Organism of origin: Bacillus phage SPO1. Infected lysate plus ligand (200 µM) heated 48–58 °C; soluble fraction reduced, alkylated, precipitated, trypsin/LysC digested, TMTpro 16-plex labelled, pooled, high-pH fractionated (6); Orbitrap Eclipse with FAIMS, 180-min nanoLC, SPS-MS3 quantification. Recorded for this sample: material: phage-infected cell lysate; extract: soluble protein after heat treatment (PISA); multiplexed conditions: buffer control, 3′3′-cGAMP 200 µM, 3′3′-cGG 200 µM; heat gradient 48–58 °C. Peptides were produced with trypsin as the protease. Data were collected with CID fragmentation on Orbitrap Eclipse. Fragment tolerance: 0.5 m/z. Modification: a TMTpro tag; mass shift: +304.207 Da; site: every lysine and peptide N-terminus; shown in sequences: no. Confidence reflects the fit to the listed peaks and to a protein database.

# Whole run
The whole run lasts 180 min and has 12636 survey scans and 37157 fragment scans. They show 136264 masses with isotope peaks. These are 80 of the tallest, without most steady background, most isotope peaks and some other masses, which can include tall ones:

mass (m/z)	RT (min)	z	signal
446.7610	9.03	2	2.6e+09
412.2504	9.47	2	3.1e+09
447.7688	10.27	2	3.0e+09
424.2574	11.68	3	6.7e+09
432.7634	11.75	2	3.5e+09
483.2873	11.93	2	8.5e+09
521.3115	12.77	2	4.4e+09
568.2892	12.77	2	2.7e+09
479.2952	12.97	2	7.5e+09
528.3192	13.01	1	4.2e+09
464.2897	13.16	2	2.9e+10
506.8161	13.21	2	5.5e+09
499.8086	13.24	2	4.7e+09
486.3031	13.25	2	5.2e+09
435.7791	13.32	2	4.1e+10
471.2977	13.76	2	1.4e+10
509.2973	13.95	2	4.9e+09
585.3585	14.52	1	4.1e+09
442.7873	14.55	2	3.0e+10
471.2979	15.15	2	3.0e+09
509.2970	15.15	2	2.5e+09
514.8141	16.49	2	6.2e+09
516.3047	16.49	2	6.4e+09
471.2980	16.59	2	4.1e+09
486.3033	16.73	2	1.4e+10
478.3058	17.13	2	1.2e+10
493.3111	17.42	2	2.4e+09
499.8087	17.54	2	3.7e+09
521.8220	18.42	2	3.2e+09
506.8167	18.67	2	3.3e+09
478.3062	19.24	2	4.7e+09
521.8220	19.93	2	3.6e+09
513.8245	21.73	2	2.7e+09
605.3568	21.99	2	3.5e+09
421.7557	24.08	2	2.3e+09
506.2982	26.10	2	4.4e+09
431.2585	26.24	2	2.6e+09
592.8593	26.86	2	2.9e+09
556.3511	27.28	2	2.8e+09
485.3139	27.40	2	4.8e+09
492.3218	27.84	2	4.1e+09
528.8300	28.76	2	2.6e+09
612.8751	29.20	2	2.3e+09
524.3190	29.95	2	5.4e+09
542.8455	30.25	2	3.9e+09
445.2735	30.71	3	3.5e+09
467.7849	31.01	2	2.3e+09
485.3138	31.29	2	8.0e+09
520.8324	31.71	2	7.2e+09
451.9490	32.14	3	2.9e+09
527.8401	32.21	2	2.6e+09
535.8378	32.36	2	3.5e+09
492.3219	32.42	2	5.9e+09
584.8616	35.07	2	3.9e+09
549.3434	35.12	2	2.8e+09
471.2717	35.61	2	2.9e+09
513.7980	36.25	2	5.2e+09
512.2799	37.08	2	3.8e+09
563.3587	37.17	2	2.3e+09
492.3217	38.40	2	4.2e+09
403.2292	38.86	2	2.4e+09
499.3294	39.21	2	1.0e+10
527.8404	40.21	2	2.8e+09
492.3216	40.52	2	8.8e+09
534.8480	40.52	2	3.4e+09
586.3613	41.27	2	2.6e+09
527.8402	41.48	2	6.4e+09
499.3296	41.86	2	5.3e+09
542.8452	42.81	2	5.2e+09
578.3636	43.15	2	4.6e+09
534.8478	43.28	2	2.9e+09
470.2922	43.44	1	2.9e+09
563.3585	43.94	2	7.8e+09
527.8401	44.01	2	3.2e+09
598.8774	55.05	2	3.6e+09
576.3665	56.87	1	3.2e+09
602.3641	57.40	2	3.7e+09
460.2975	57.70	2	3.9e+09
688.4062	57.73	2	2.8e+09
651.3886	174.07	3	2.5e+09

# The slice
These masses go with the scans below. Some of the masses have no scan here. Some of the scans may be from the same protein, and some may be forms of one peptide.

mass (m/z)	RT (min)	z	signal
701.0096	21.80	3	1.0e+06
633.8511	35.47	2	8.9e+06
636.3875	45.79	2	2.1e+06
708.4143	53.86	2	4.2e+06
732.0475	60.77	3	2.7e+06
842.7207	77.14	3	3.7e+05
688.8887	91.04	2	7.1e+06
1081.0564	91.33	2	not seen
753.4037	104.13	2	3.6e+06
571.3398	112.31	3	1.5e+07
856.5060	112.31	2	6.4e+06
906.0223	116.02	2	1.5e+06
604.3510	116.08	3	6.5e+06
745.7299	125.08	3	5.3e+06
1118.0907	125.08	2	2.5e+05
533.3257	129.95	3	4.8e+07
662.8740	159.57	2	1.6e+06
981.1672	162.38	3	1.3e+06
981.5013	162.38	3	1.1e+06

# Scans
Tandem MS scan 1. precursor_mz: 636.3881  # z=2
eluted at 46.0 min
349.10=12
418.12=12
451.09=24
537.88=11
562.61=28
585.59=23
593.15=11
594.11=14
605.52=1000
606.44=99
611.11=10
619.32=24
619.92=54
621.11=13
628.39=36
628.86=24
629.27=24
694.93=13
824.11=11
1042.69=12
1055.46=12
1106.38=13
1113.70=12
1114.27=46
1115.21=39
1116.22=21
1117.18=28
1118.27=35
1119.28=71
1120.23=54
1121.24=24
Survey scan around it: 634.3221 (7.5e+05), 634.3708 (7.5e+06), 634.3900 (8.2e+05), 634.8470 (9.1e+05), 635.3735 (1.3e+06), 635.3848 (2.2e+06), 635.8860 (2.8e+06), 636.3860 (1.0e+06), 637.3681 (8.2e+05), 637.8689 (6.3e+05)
First choice: unassigned

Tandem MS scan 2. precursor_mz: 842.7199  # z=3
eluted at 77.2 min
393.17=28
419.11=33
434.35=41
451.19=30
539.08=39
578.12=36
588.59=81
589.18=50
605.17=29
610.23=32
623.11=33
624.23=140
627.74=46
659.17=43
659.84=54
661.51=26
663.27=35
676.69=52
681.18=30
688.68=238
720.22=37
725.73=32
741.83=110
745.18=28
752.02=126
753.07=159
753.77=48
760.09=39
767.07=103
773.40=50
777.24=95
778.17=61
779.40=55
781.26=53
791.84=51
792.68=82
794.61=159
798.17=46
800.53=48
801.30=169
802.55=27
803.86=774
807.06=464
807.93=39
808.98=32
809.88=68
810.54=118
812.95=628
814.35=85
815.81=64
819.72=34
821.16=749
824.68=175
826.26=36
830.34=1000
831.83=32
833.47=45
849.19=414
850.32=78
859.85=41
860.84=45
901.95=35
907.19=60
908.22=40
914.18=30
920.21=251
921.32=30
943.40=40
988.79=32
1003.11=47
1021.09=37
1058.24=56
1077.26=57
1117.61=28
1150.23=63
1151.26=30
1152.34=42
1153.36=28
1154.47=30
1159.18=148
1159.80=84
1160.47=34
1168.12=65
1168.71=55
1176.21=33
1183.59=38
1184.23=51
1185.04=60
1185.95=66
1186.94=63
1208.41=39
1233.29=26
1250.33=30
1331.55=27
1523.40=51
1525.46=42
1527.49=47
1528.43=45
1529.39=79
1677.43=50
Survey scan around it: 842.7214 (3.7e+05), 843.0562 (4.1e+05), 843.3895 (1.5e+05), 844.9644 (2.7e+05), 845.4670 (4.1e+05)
First choice: QGEEEAEVAEETAPETETTTA - strong, 90%
Explained peaks: 393.17 y4; 588.59 b8²⁺; 605.17 y6-H2O; 623.11 y6; 624.23 b9²⁺; 688.68 b10²⁺; 752.02 y7; 753.07 b11²⁺; 794.61 b12-H2O²⁺; 803.86 b12²⁺; 830.34 b13-H2O²⁺; 849.19 y8; 850.32 y8 13C; 920.21 y9; 921.32 y9 13C; 1077.26 b7; 1150.23 y11; 1151.26 y11 13C; 1159.80 b19-H2O²⁺ or b19-NH3²⁺

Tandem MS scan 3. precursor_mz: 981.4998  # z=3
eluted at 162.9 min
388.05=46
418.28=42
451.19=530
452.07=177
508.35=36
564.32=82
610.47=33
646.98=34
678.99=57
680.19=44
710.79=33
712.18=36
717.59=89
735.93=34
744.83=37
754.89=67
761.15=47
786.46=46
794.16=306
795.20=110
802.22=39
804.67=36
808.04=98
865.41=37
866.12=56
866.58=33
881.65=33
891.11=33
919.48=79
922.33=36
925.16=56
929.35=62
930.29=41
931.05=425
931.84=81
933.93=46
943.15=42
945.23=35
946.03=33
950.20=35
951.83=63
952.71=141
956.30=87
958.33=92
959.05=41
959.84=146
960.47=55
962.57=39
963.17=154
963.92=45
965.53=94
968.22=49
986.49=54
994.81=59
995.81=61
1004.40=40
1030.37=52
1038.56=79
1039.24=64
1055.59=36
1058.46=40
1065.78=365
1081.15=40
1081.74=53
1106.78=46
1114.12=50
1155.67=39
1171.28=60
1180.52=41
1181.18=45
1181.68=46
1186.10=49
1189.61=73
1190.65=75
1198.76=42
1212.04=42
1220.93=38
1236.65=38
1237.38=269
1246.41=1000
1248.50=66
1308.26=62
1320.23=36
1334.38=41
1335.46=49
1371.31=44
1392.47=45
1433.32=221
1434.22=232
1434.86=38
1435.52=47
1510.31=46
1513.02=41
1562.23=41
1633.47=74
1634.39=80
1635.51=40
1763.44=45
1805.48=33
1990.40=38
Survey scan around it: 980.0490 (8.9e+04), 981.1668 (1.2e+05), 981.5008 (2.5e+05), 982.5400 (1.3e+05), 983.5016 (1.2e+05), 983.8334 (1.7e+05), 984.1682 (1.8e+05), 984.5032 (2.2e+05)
First choice: SSFGTSDFSNVSLQVESADDIK isolated at M+1 - very strong, 98%
Explained peaks: 451.19 y1; 452.07 y1 13C; 564.32 y2; 717.59 b11²⁺; 754.89 y11²⁺; 794.16 y4; 795.20 y4 13C; 808.04 b13-H2O²⁺; 865.41 y5; 931.05 b15²⁺; 958.33 a7; 1065.78 b18-H2O²⁺; 1237.38 b21-H2O²⁺ or b21-NH3²⁺; 1246.41 b21²⁺; 1334.38 b10; 1433.32 b11; 1434.22 b11 13C

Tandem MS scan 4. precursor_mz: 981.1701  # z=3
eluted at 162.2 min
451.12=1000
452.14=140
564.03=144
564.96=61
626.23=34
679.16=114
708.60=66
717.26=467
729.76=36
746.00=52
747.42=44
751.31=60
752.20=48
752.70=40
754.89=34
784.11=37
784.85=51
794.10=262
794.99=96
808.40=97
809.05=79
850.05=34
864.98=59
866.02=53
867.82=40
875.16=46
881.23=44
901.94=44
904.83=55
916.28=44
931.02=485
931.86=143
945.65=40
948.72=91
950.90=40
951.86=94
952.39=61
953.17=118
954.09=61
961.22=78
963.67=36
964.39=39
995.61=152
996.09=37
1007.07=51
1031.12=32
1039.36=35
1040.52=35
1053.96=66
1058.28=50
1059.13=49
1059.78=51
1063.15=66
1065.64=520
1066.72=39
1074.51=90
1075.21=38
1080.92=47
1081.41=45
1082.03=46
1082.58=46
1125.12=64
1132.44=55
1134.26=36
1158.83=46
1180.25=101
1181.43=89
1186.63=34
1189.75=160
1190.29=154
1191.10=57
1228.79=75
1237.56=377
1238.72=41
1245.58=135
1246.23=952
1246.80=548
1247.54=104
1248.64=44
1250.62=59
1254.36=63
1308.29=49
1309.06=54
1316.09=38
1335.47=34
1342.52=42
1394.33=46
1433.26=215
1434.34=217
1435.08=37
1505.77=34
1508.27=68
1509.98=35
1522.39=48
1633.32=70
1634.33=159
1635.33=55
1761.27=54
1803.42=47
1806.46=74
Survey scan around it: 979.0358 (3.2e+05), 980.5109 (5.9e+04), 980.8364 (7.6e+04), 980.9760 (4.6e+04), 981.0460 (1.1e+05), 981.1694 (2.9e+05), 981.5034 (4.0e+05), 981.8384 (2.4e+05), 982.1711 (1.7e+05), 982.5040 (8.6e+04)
First choice: SSFGTSDFSNVSLQVESADDIK - strong, 95%
Explained peaks: 451.12 y1; 452.14 y1 13C; 564.03 y2; 564.96 y2 13C; 626.23 b3; 679.16 y3; 717.26 b11²⁺; 784.11 b5; 794.10 y4; 794.99 y4 13C; 808.40 b13-H2O²⁺; 881.23 b14²⁺; 904.83 y14²⁺; 931.02 b15²⁺; 995.61 b16²⁺; 1065.64 b18-H2O²⁺; 1074.51 b18²⁺; 1180.25 y8; 1181.43 y8 13C; 1189.75 b20²⁺; 1246.23 b21²⁺; 1308.29 y9; 1433.26 b11; 1434.34 b11 13C

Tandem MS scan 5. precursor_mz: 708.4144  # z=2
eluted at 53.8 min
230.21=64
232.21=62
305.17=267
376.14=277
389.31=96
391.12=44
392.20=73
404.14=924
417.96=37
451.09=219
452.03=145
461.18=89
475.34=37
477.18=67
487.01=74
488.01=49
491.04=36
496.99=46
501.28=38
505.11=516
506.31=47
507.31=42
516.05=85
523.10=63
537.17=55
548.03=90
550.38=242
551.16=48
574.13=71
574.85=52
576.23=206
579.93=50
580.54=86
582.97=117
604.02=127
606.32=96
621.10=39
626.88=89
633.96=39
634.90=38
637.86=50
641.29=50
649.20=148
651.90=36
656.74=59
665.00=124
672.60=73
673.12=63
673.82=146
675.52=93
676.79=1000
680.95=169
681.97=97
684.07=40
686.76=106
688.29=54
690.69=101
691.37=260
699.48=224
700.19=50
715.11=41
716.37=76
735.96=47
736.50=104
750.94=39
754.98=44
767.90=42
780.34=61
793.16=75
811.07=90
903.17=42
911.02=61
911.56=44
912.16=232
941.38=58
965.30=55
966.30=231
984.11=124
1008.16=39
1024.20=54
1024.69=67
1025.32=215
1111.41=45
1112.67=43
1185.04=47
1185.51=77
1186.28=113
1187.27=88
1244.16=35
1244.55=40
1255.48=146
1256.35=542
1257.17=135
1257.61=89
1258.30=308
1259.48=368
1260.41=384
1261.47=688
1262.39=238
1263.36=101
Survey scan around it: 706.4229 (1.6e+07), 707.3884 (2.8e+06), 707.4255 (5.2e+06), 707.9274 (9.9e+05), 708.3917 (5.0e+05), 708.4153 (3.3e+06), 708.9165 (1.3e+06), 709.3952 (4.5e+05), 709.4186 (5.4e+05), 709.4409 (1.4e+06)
First choice: SITETEK - weak, 45%
Explained peaks: 392.20 b1; 451.09 y1; 477.18 a2; 487.01 b2-H2O; 505.11 b2; 506.31 b2 13C; 606.32 b3; 699.48 p-H2O²⁺; 793.16 y4-NH3; 965.30 b6

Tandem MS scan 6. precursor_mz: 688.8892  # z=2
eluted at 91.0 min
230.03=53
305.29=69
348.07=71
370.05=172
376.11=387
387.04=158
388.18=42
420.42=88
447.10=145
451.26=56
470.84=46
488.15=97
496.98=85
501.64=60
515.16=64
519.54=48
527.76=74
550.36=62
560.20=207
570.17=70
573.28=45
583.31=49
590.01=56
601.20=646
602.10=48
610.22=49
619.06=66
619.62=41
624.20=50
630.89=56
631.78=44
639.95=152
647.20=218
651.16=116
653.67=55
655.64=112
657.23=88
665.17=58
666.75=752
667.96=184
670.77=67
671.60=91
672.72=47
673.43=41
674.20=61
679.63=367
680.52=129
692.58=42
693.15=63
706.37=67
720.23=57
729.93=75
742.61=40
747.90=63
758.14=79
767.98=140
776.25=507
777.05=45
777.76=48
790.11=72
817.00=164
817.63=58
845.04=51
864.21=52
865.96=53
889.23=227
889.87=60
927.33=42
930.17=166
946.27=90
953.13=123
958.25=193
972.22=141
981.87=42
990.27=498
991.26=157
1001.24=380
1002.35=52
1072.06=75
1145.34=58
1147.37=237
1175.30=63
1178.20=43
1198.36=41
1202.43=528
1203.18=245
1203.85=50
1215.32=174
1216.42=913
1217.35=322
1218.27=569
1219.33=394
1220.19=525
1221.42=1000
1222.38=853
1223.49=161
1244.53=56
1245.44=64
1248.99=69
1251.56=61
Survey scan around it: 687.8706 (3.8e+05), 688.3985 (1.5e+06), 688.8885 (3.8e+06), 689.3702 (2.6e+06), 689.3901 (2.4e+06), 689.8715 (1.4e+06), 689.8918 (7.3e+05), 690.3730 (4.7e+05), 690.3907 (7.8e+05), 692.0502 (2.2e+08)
First choice: AALSELTPDR - very strong, 99%
Explained peaks: 348.07 a1; 370.05 y3-NH3; 376.11 b1; 387.04 y3; 388.18 y3 13C; 447.10 b2; 488.15 y4; 560.20 b3; 601.20 y5; 602.10 y5 13C; 647.20 b4; 679.63 p-H2O²⁺; 776.25 b5; 777.05 b5 13C; 817.00 y7; 889.23 b6; 930.17 y8; 990.27 b7; 991.26 b7 13C; 1001.24 y9; 1002.35 y9 13C; 1202.43 b9

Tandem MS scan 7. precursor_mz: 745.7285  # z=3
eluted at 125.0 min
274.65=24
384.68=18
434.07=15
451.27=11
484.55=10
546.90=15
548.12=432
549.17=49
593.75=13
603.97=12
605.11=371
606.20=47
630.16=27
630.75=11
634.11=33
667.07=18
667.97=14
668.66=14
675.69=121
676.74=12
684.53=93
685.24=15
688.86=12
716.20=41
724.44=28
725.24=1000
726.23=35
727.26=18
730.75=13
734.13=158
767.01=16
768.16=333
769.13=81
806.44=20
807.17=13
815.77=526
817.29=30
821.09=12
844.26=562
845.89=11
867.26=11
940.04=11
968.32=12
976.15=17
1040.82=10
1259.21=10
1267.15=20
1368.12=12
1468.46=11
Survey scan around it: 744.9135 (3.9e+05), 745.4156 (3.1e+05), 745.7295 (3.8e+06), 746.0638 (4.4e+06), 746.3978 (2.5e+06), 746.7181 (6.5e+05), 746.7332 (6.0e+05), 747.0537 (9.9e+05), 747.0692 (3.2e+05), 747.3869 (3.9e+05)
First choice: SFQGGEDELTVYGPK - very strong, 99%
Explained peaks: 274.65 y2²⁺; 548.12 y2; 549.17 y2 13C; 605.11 y3; 606.20 y3 13C; 634.11 b9²⁺; 675.69 b10-H2O²⁺; 684.53 b10²⁺; 725.24 b11-H2O²⁺; 734.13 b11²⁺; 768.16 y4; 769.13 y4 13C; 815.77 b12²⁺; 844.26 b13²⁺; 1267.15 b9

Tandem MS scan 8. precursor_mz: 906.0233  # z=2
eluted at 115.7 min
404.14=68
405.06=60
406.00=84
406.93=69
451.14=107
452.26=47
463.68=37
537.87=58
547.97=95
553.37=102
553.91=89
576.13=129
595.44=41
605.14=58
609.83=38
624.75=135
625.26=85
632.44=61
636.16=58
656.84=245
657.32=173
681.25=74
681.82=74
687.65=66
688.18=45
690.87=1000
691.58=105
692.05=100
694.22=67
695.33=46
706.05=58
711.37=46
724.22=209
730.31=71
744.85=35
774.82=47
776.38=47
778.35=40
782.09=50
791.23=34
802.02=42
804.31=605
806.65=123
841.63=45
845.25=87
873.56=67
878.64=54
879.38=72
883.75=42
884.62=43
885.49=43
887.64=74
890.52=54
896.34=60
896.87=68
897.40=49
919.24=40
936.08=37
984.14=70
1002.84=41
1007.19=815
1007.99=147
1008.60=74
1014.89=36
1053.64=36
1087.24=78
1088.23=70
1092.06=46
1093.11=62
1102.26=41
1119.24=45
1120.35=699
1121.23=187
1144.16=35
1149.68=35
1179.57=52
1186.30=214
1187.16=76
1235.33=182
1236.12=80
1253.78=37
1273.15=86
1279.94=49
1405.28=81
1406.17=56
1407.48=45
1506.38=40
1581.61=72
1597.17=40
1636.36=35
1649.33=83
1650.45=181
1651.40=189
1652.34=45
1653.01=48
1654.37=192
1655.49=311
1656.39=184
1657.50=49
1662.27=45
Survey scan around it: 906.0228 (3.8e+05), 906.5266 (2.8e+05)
First choice: TGIDLPGEVSSK - very strong, 99%
Explained peaks: 406.00 b1; 451.14 y1; 547.97 a3; 576.13 b3; 625.26 y3; 724.22 y4; 776.38 a5; 804.31 b5; 1007.19 y7; 1087.24 b8; 1120.35 y8; 1121.23 y8 13C; 1186.30 b9; 1187.16 b9 13C; 1235.33 y9

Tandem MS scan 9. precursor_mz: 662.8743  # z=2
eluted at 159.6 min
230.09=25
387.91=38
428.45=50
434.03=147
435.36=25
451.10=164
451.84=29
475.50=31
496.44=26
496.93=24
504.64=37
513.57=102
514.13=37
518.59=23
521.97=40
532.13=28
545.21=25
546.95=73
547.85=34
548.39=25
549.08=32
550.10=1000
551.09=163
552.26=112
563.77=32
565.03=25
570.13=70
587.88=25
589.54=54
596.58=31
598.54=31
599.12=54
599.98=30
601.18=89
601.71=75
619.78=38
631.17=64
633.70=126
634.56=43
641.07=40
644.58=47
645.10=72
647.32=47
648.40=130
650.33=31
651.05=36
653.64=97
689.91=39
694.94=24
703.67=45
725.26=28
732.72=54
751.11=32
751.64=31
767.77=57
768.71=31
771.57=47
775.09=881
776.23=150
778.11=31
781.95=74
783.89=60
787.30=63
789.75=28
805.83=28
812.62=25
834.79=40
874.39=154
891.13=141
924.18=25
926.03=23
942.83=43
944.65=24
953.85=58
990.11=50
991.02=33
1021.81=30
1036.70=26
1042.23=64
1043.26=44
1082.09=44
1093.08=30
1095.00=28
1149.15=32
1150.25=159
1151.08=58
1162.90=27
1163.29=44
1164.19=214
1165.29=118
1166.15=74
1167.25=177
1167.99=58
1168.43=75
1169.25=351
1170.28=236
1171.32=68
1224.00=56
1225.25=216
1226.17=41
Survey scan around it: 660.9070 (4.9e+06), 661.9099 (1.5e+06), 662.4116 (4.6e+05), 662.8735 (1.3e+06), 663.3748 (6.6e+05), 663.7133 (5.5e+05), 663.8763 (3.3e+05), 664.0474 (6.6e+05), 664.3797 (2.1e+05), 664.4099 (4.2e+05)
First choice: ELLDVFER - strong, 90%
Explained peaks: 434.03 b1; 451.10 y3; 532.13 y4-H2O; 550.10 y4; 551.09 y4 13C; 653.64 p-H2O²⁺; 775.09 b4; 776.23 b4 13C; 778.11 y6; 874.39 b5; 891.13 y7; 1150.25 b7; 1151.08 b7 13C

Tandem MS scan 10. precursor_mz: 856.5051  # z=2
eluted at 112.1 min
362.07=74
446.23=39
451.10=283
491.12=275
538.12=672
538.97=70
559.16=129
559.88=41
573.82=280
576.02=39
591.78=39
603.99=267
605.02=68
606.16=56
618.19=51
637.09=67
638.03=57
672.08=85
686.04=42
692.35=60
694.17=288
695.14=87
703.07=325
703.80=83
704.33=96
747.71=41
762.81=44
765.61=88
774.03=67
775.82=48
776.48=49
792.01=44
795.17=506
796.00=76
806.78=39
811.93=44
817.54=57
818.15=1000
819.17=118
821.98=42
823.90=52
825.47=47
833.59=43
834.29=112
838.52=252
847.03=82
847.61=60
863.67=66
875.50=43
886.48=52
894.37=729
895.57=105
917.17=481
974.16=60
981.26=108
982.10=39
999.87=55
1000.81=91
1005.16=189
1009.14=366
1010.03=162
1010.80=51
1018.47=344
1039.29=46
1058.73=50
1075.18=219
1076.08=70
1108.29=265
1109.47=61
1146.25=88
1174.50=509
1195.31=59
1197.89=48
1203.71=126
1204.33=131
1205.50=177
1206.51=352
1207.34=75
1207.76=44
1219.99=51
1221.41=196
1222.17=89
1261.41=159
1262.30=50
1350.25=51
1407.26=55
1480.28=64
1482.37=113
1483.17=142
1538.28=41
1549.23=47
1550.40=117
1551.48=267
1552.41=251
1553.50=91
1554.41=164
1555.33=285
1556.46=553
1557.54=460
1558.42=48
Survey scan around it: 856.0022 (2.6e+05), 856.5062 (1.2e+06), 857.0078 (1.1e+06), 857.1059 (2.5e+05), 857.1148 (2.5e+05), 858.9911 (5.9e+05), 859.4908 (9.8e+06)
First choice: GEIVDVTGVSK - very strong, 99%
Explained peaks: 362.07 b1; 451.10 y1; 491.12 b2; 538.12 y2; 538.97 y2 13C; 576.02 a3; 603.99 b3; 605.02 b3 13C; 637.09 y3; 694.17 y4; 695.14 y4 13C; 703.07 b4; 795.17 y5; 796.00 y5 13C; 818.15 b5; 819.17 b5 13C; 847.03 p-H2O²⁺; 894.37 y6; 917.17 b6; 1009.14 y7; 1010.03 y7 13C; 1018.47 b7; 1075.18 b8; 1076.08 b8 13C; 1108.29 y8; 1109.47 y8 13C; 1174.50 b9; 1204.33 y9-NH3; 1221.41 y9; 1261.41 b10; 1262.30 b10 13C

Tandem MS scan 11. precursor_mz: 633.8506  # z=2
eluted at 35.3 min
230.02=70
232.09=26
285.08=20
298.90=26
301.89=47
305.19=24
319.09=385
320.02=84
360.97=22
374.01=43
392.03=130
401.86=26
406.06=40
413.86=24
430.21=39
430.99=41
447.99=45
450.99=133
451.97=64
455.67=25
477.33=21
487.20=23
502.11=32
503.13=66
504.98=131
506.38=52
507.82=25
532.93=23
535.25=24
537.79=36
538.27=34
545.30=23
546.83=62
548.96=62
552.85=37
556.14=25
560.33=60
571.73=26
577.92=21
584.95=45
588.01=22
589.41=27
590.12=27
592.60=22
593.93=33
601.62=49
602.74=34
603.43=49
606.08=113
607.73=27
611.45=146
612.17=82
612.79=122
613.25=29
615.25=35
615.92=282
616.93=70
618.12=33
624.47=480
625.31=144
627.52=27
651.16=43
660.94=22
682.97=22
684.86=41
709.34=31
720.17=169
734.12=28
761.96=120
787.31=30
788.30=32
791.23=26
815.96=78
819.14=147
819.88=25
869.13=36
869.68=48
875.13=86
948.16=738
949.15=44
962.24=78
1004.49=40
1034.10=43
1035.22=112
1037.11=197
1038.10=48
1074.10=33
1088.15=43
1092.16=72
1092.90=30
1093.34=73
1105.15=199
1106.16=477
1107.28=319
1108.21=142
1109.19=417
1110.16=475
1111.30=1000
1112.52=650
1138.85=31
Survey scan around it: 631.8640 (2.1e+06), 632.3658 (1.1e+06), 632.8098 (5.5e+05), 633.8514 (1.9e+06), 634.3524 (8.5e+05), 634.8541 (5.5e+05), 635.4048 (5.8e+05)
First choice: SITNVESGR - very strong, 99%
Explained peaks: 301.89 y3-NH3; 392.03 b1; 447.99 y4; 504.98 b2; 588.01 b3-H2O; 606.08 b3; 624.47 p-H2O²⁺; 660.94 y6; 720.17 b4; 761.96 y7; 791.23 a5; 819.14 b5; 875.13 y8; 948.16 b6; 949.15 b6 13C; 1035.22 b7

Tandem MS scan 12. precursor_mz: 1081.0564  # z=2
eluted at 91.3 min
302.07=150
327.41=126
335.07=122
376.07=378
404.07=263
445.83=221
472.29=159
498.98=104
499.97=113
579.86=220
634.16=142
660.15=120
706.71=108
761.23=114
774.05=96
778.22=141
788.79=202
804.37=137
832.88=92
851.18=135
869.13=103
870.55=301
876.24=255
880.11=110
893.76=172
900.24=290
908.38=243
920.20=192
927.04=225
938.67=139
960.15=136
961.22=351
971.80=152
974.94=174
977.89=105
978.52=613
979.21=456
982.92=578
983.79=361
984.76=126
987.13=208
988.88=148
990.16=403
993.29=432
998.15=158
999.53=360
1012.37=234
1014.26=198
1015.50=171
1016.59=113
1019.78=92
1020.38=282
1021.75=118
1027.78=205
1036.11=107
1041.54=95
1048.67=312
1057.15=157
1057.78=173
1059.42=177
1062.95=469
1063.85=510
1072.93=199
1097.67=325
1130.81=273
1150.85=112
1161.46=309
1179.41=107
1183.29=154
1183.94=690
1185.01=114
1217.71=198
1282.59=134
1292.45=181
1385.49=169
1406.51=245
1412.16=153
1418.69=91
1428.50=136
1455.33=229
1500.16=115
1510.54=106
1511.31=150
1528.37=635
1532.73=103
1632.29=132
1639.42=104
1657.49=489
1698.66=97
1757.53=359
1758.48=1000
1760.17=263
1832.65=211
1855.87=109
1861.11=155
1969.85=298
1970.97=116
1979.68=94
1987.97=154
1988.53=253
First choice: VTEGSTVSINYVSGSSNR - very strong, 99%
Explained peaks: 376.07 y3; 404.07 b1; 634.16 b3; 778.22 b5; 869.13 y8; 978.52 b7; 1183.29 y11; 1282.59 y12; 1292.45 b10; 1698.66 b14; 1757.53 y17; 1855.87 b16-NH3; 1969.85 b17-NH3; 1970.97 b17-NH3 13C

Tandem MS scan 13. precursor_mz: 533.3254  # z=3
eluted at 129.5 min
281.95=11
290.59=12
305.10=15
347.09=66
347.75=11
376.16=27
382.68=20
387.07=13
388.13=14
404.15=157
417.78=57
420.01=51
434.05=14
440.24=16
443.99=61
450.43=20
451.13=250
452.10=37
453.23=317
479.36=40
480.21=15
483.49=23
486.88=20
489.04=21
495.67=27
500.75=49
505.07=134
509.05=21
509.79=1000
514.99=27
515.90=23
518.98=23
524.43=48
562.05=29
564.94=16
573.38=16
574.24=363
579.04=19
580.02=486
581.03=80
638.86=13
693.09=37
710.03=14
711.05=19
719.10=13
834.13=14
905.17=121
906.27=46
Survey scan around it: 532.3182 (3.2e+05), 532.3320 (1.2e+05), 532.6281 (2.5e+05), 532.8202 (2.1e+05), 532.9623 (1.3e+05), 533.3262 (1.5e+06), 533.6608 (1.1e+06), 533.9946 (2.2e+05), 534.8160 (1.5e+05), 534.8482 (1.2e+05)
First choice: TLSIDAIEK - very strong, 99%
Explained peaks: 347.09 y3²⁺; 443.99 b6-H2O²⁺; 451.13 y1; 452.10 y1 13C; 453.23 b6²⁺; 509.79 b7²⁺; 518.98 b2; 562.05 y2-H2O; 574.24 b8²⁺; 580.02 y2; 581.03 y2 13C; 693.09 y3; 905.17 b6; 906.27 b6 13C

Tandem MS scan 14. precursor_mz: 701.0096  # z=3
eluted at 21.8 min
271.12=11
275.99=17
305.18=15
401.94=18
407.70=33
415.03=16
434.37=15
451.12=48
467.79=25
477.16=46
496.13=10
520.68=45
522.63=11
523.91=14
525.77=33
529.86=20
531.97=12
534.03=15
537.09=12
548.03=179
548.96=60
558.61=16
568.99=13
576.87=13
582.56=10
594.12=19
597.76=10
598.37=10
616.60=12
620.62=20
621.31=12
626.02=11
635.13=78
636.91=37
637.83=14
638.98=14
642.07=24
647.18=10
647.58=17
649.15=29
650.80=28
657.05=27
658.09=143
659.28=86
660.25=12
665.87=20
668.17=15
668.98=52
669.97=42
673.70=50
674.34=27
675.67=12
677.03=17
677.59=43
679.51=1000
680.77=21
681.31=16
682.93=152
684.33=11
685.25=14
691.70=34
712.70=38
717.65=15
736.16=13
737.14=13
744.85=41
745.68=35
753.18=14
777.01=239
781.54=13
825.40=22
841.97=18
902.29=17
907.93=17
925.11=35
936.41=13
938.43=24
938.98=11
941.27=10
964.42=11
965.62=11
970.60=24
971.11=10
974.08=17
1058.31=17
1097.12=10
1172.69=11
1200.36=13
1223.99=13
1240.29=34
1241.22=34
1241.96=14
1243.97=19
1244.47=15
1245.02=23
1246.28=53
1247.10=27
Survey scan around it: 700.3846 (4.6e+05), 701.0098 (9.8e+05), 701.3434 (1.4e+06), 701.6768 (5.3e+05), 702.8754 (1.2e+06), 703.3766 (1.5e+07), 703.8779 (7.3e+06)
First choice: M[Dioxidation]MSDQEAASHEPK - moderate, 70%; or MM[Dioxidation]SDQEAASHEPK - very weak, 20%
Positional isomers that this scan does not fully resolve.
Explained peaks (top candidate): 407.70 y4²⁺; 520.68 b6-H2O²⁺; 548.03 y2; 548.96 y2 13C; 635.13 b9-H2O²⁺; 650.80 y9²⁺; 658.09 a3; 712.70 b10²⁺; 777.01 b11²⁺

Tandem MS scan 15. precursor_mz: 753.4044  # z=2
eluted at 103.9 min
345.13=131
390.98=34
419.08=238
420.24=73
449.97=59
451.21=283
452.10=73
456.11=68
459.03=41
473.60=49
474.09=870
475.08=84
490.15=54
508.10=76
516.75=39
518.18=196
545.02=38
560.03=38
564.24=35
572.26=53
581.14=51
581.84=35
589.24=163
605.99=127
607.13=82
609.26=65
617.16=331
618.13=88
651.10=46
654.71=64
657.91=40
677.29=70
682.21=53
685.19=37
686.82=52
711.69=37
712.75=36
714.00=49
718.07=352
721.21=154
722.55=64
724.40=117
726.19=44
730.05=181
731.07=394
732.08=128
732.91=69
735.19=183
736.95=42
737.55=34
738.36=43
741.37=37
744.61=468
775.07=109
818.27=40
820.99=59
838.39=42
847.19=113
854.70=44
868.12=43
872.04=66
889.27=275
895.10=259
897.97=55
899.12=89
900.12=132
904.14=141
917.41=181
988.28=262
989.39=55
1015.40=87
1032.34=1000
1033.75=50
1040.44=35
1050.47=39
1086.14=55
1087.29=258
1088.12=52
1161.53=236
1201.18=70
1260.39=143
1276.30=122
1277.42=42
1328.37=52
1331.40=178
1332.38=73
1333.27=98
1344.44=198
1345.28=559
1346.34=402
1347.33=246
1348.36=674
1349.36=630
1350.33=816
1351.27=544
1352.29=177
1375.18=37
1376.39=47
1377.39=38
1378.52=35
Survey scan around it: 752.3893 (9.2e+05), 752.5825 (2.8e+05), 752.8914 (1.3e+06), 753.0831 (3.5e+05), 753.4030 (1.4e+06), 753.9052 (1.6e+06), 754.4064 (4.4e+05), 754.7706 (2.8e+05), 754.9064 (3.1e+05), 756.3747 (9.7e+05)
First choice: NVVNWDEVAR - very strong, 99%
Explained peaks: 345.13 y3; 419.08 b1; 420.24 b1 13C; 456.11 y4-H2O; 474.09 y4; 475.08 y4 13C; 490.15 a2; 518.18 b2; 589.24 a3; 617.16 b3; 618.13 b3 13C; 744.61 p-H2O²⁺; 775.07 y6; 889.27 y7; 917.41 b5; 988.28 y8; 989.39 y8 13C; 1015.40 b6-NH3; 1032.34 b6; 1087.29 y9; 1088.12 y9 13C; 1161.53 b7; 1260.39 b8; 1331.40 b9; 1332.38 b9 13C

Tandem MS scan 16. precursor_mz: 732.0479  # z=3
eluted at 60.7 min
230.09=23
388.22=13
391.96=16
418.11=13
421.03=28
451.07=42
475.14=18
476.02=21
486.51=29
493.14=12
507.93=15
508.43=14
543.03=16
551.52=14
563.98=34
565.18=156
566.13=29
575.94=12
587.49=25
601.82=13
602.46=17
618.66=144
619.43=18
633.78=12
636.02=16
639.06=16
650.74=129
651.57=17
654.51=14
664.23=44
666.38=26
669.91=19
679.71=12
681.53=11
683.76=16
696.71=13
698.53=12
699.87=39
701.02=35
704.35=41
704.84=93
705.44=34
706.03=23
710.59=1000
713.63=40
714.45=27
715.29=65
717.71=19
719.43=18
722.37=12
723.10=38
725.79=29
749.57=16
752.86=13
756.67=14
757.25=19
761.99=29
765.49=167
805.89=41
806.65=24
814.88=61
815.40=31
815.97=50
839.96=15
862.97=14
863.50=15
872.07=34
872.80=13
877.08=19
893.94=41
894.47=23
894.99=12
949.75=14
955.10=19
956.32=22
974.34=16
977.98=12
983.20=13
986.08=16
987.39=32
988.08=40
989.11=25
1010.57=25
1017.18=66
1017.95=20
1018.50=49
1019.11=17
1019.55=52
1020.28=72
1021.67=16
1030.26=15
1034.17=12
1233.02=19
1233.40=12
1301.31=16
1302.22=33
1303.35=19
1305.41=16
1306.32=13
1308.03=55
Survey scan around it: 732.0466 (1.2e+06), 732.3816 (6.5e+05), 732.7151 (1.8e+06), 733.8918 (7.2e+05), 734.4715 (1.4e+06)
First choice: REM[Oxidation]FAETDETVNK - strong, 95%
Explained peaks: 451.07 y1; 565.18 y2; 566.13 y2 13C; 650.74 b8²⁺; 664.23 y3; 715.29 b9²⁺; 765.49 y4; 815.40 b11²⁺; 894.47 y5

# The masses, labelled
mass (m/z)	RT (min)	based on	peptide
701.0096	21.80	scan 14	M[Dioxidation]MSDQEAASHEPK (site uncertain)
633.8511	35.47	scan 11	SITNVESGR
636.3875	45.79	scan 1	unlabelled
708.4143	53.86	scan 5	SITETEK (only a guess)
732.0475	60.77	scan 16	REM[Oxidation]FAETDETVNK
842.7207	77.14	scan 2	QGEEEAEVAEETAPETETTTA
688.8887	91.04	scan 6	AALSELTPDR
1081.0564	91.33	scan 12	VTEGSTVSINYVSGSSNR
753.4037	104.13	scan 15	NVVNWDEVAR
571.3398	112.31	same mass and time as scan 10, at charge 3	GEIVDVTGVSK
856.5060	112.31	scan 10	GEIVDVTGVSK
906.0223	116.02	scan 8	TGIDLPGEVSSK
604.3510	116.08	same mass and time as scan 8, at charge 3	TGIDLPGEVSSK
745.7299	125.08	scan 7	SFQGGEDELTVYGPK
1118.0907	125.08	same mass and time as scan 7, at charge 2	SFQGGEDELTVYGPK
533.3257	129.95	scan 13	TLSIDAIEK
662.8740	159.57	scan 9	ELLDVFER
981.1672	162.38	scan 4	SSFGTSDFSNVSLQVESADDIK
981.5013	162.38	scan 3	SSFGTSDFSNVSLQVESADDIK isolated at M+1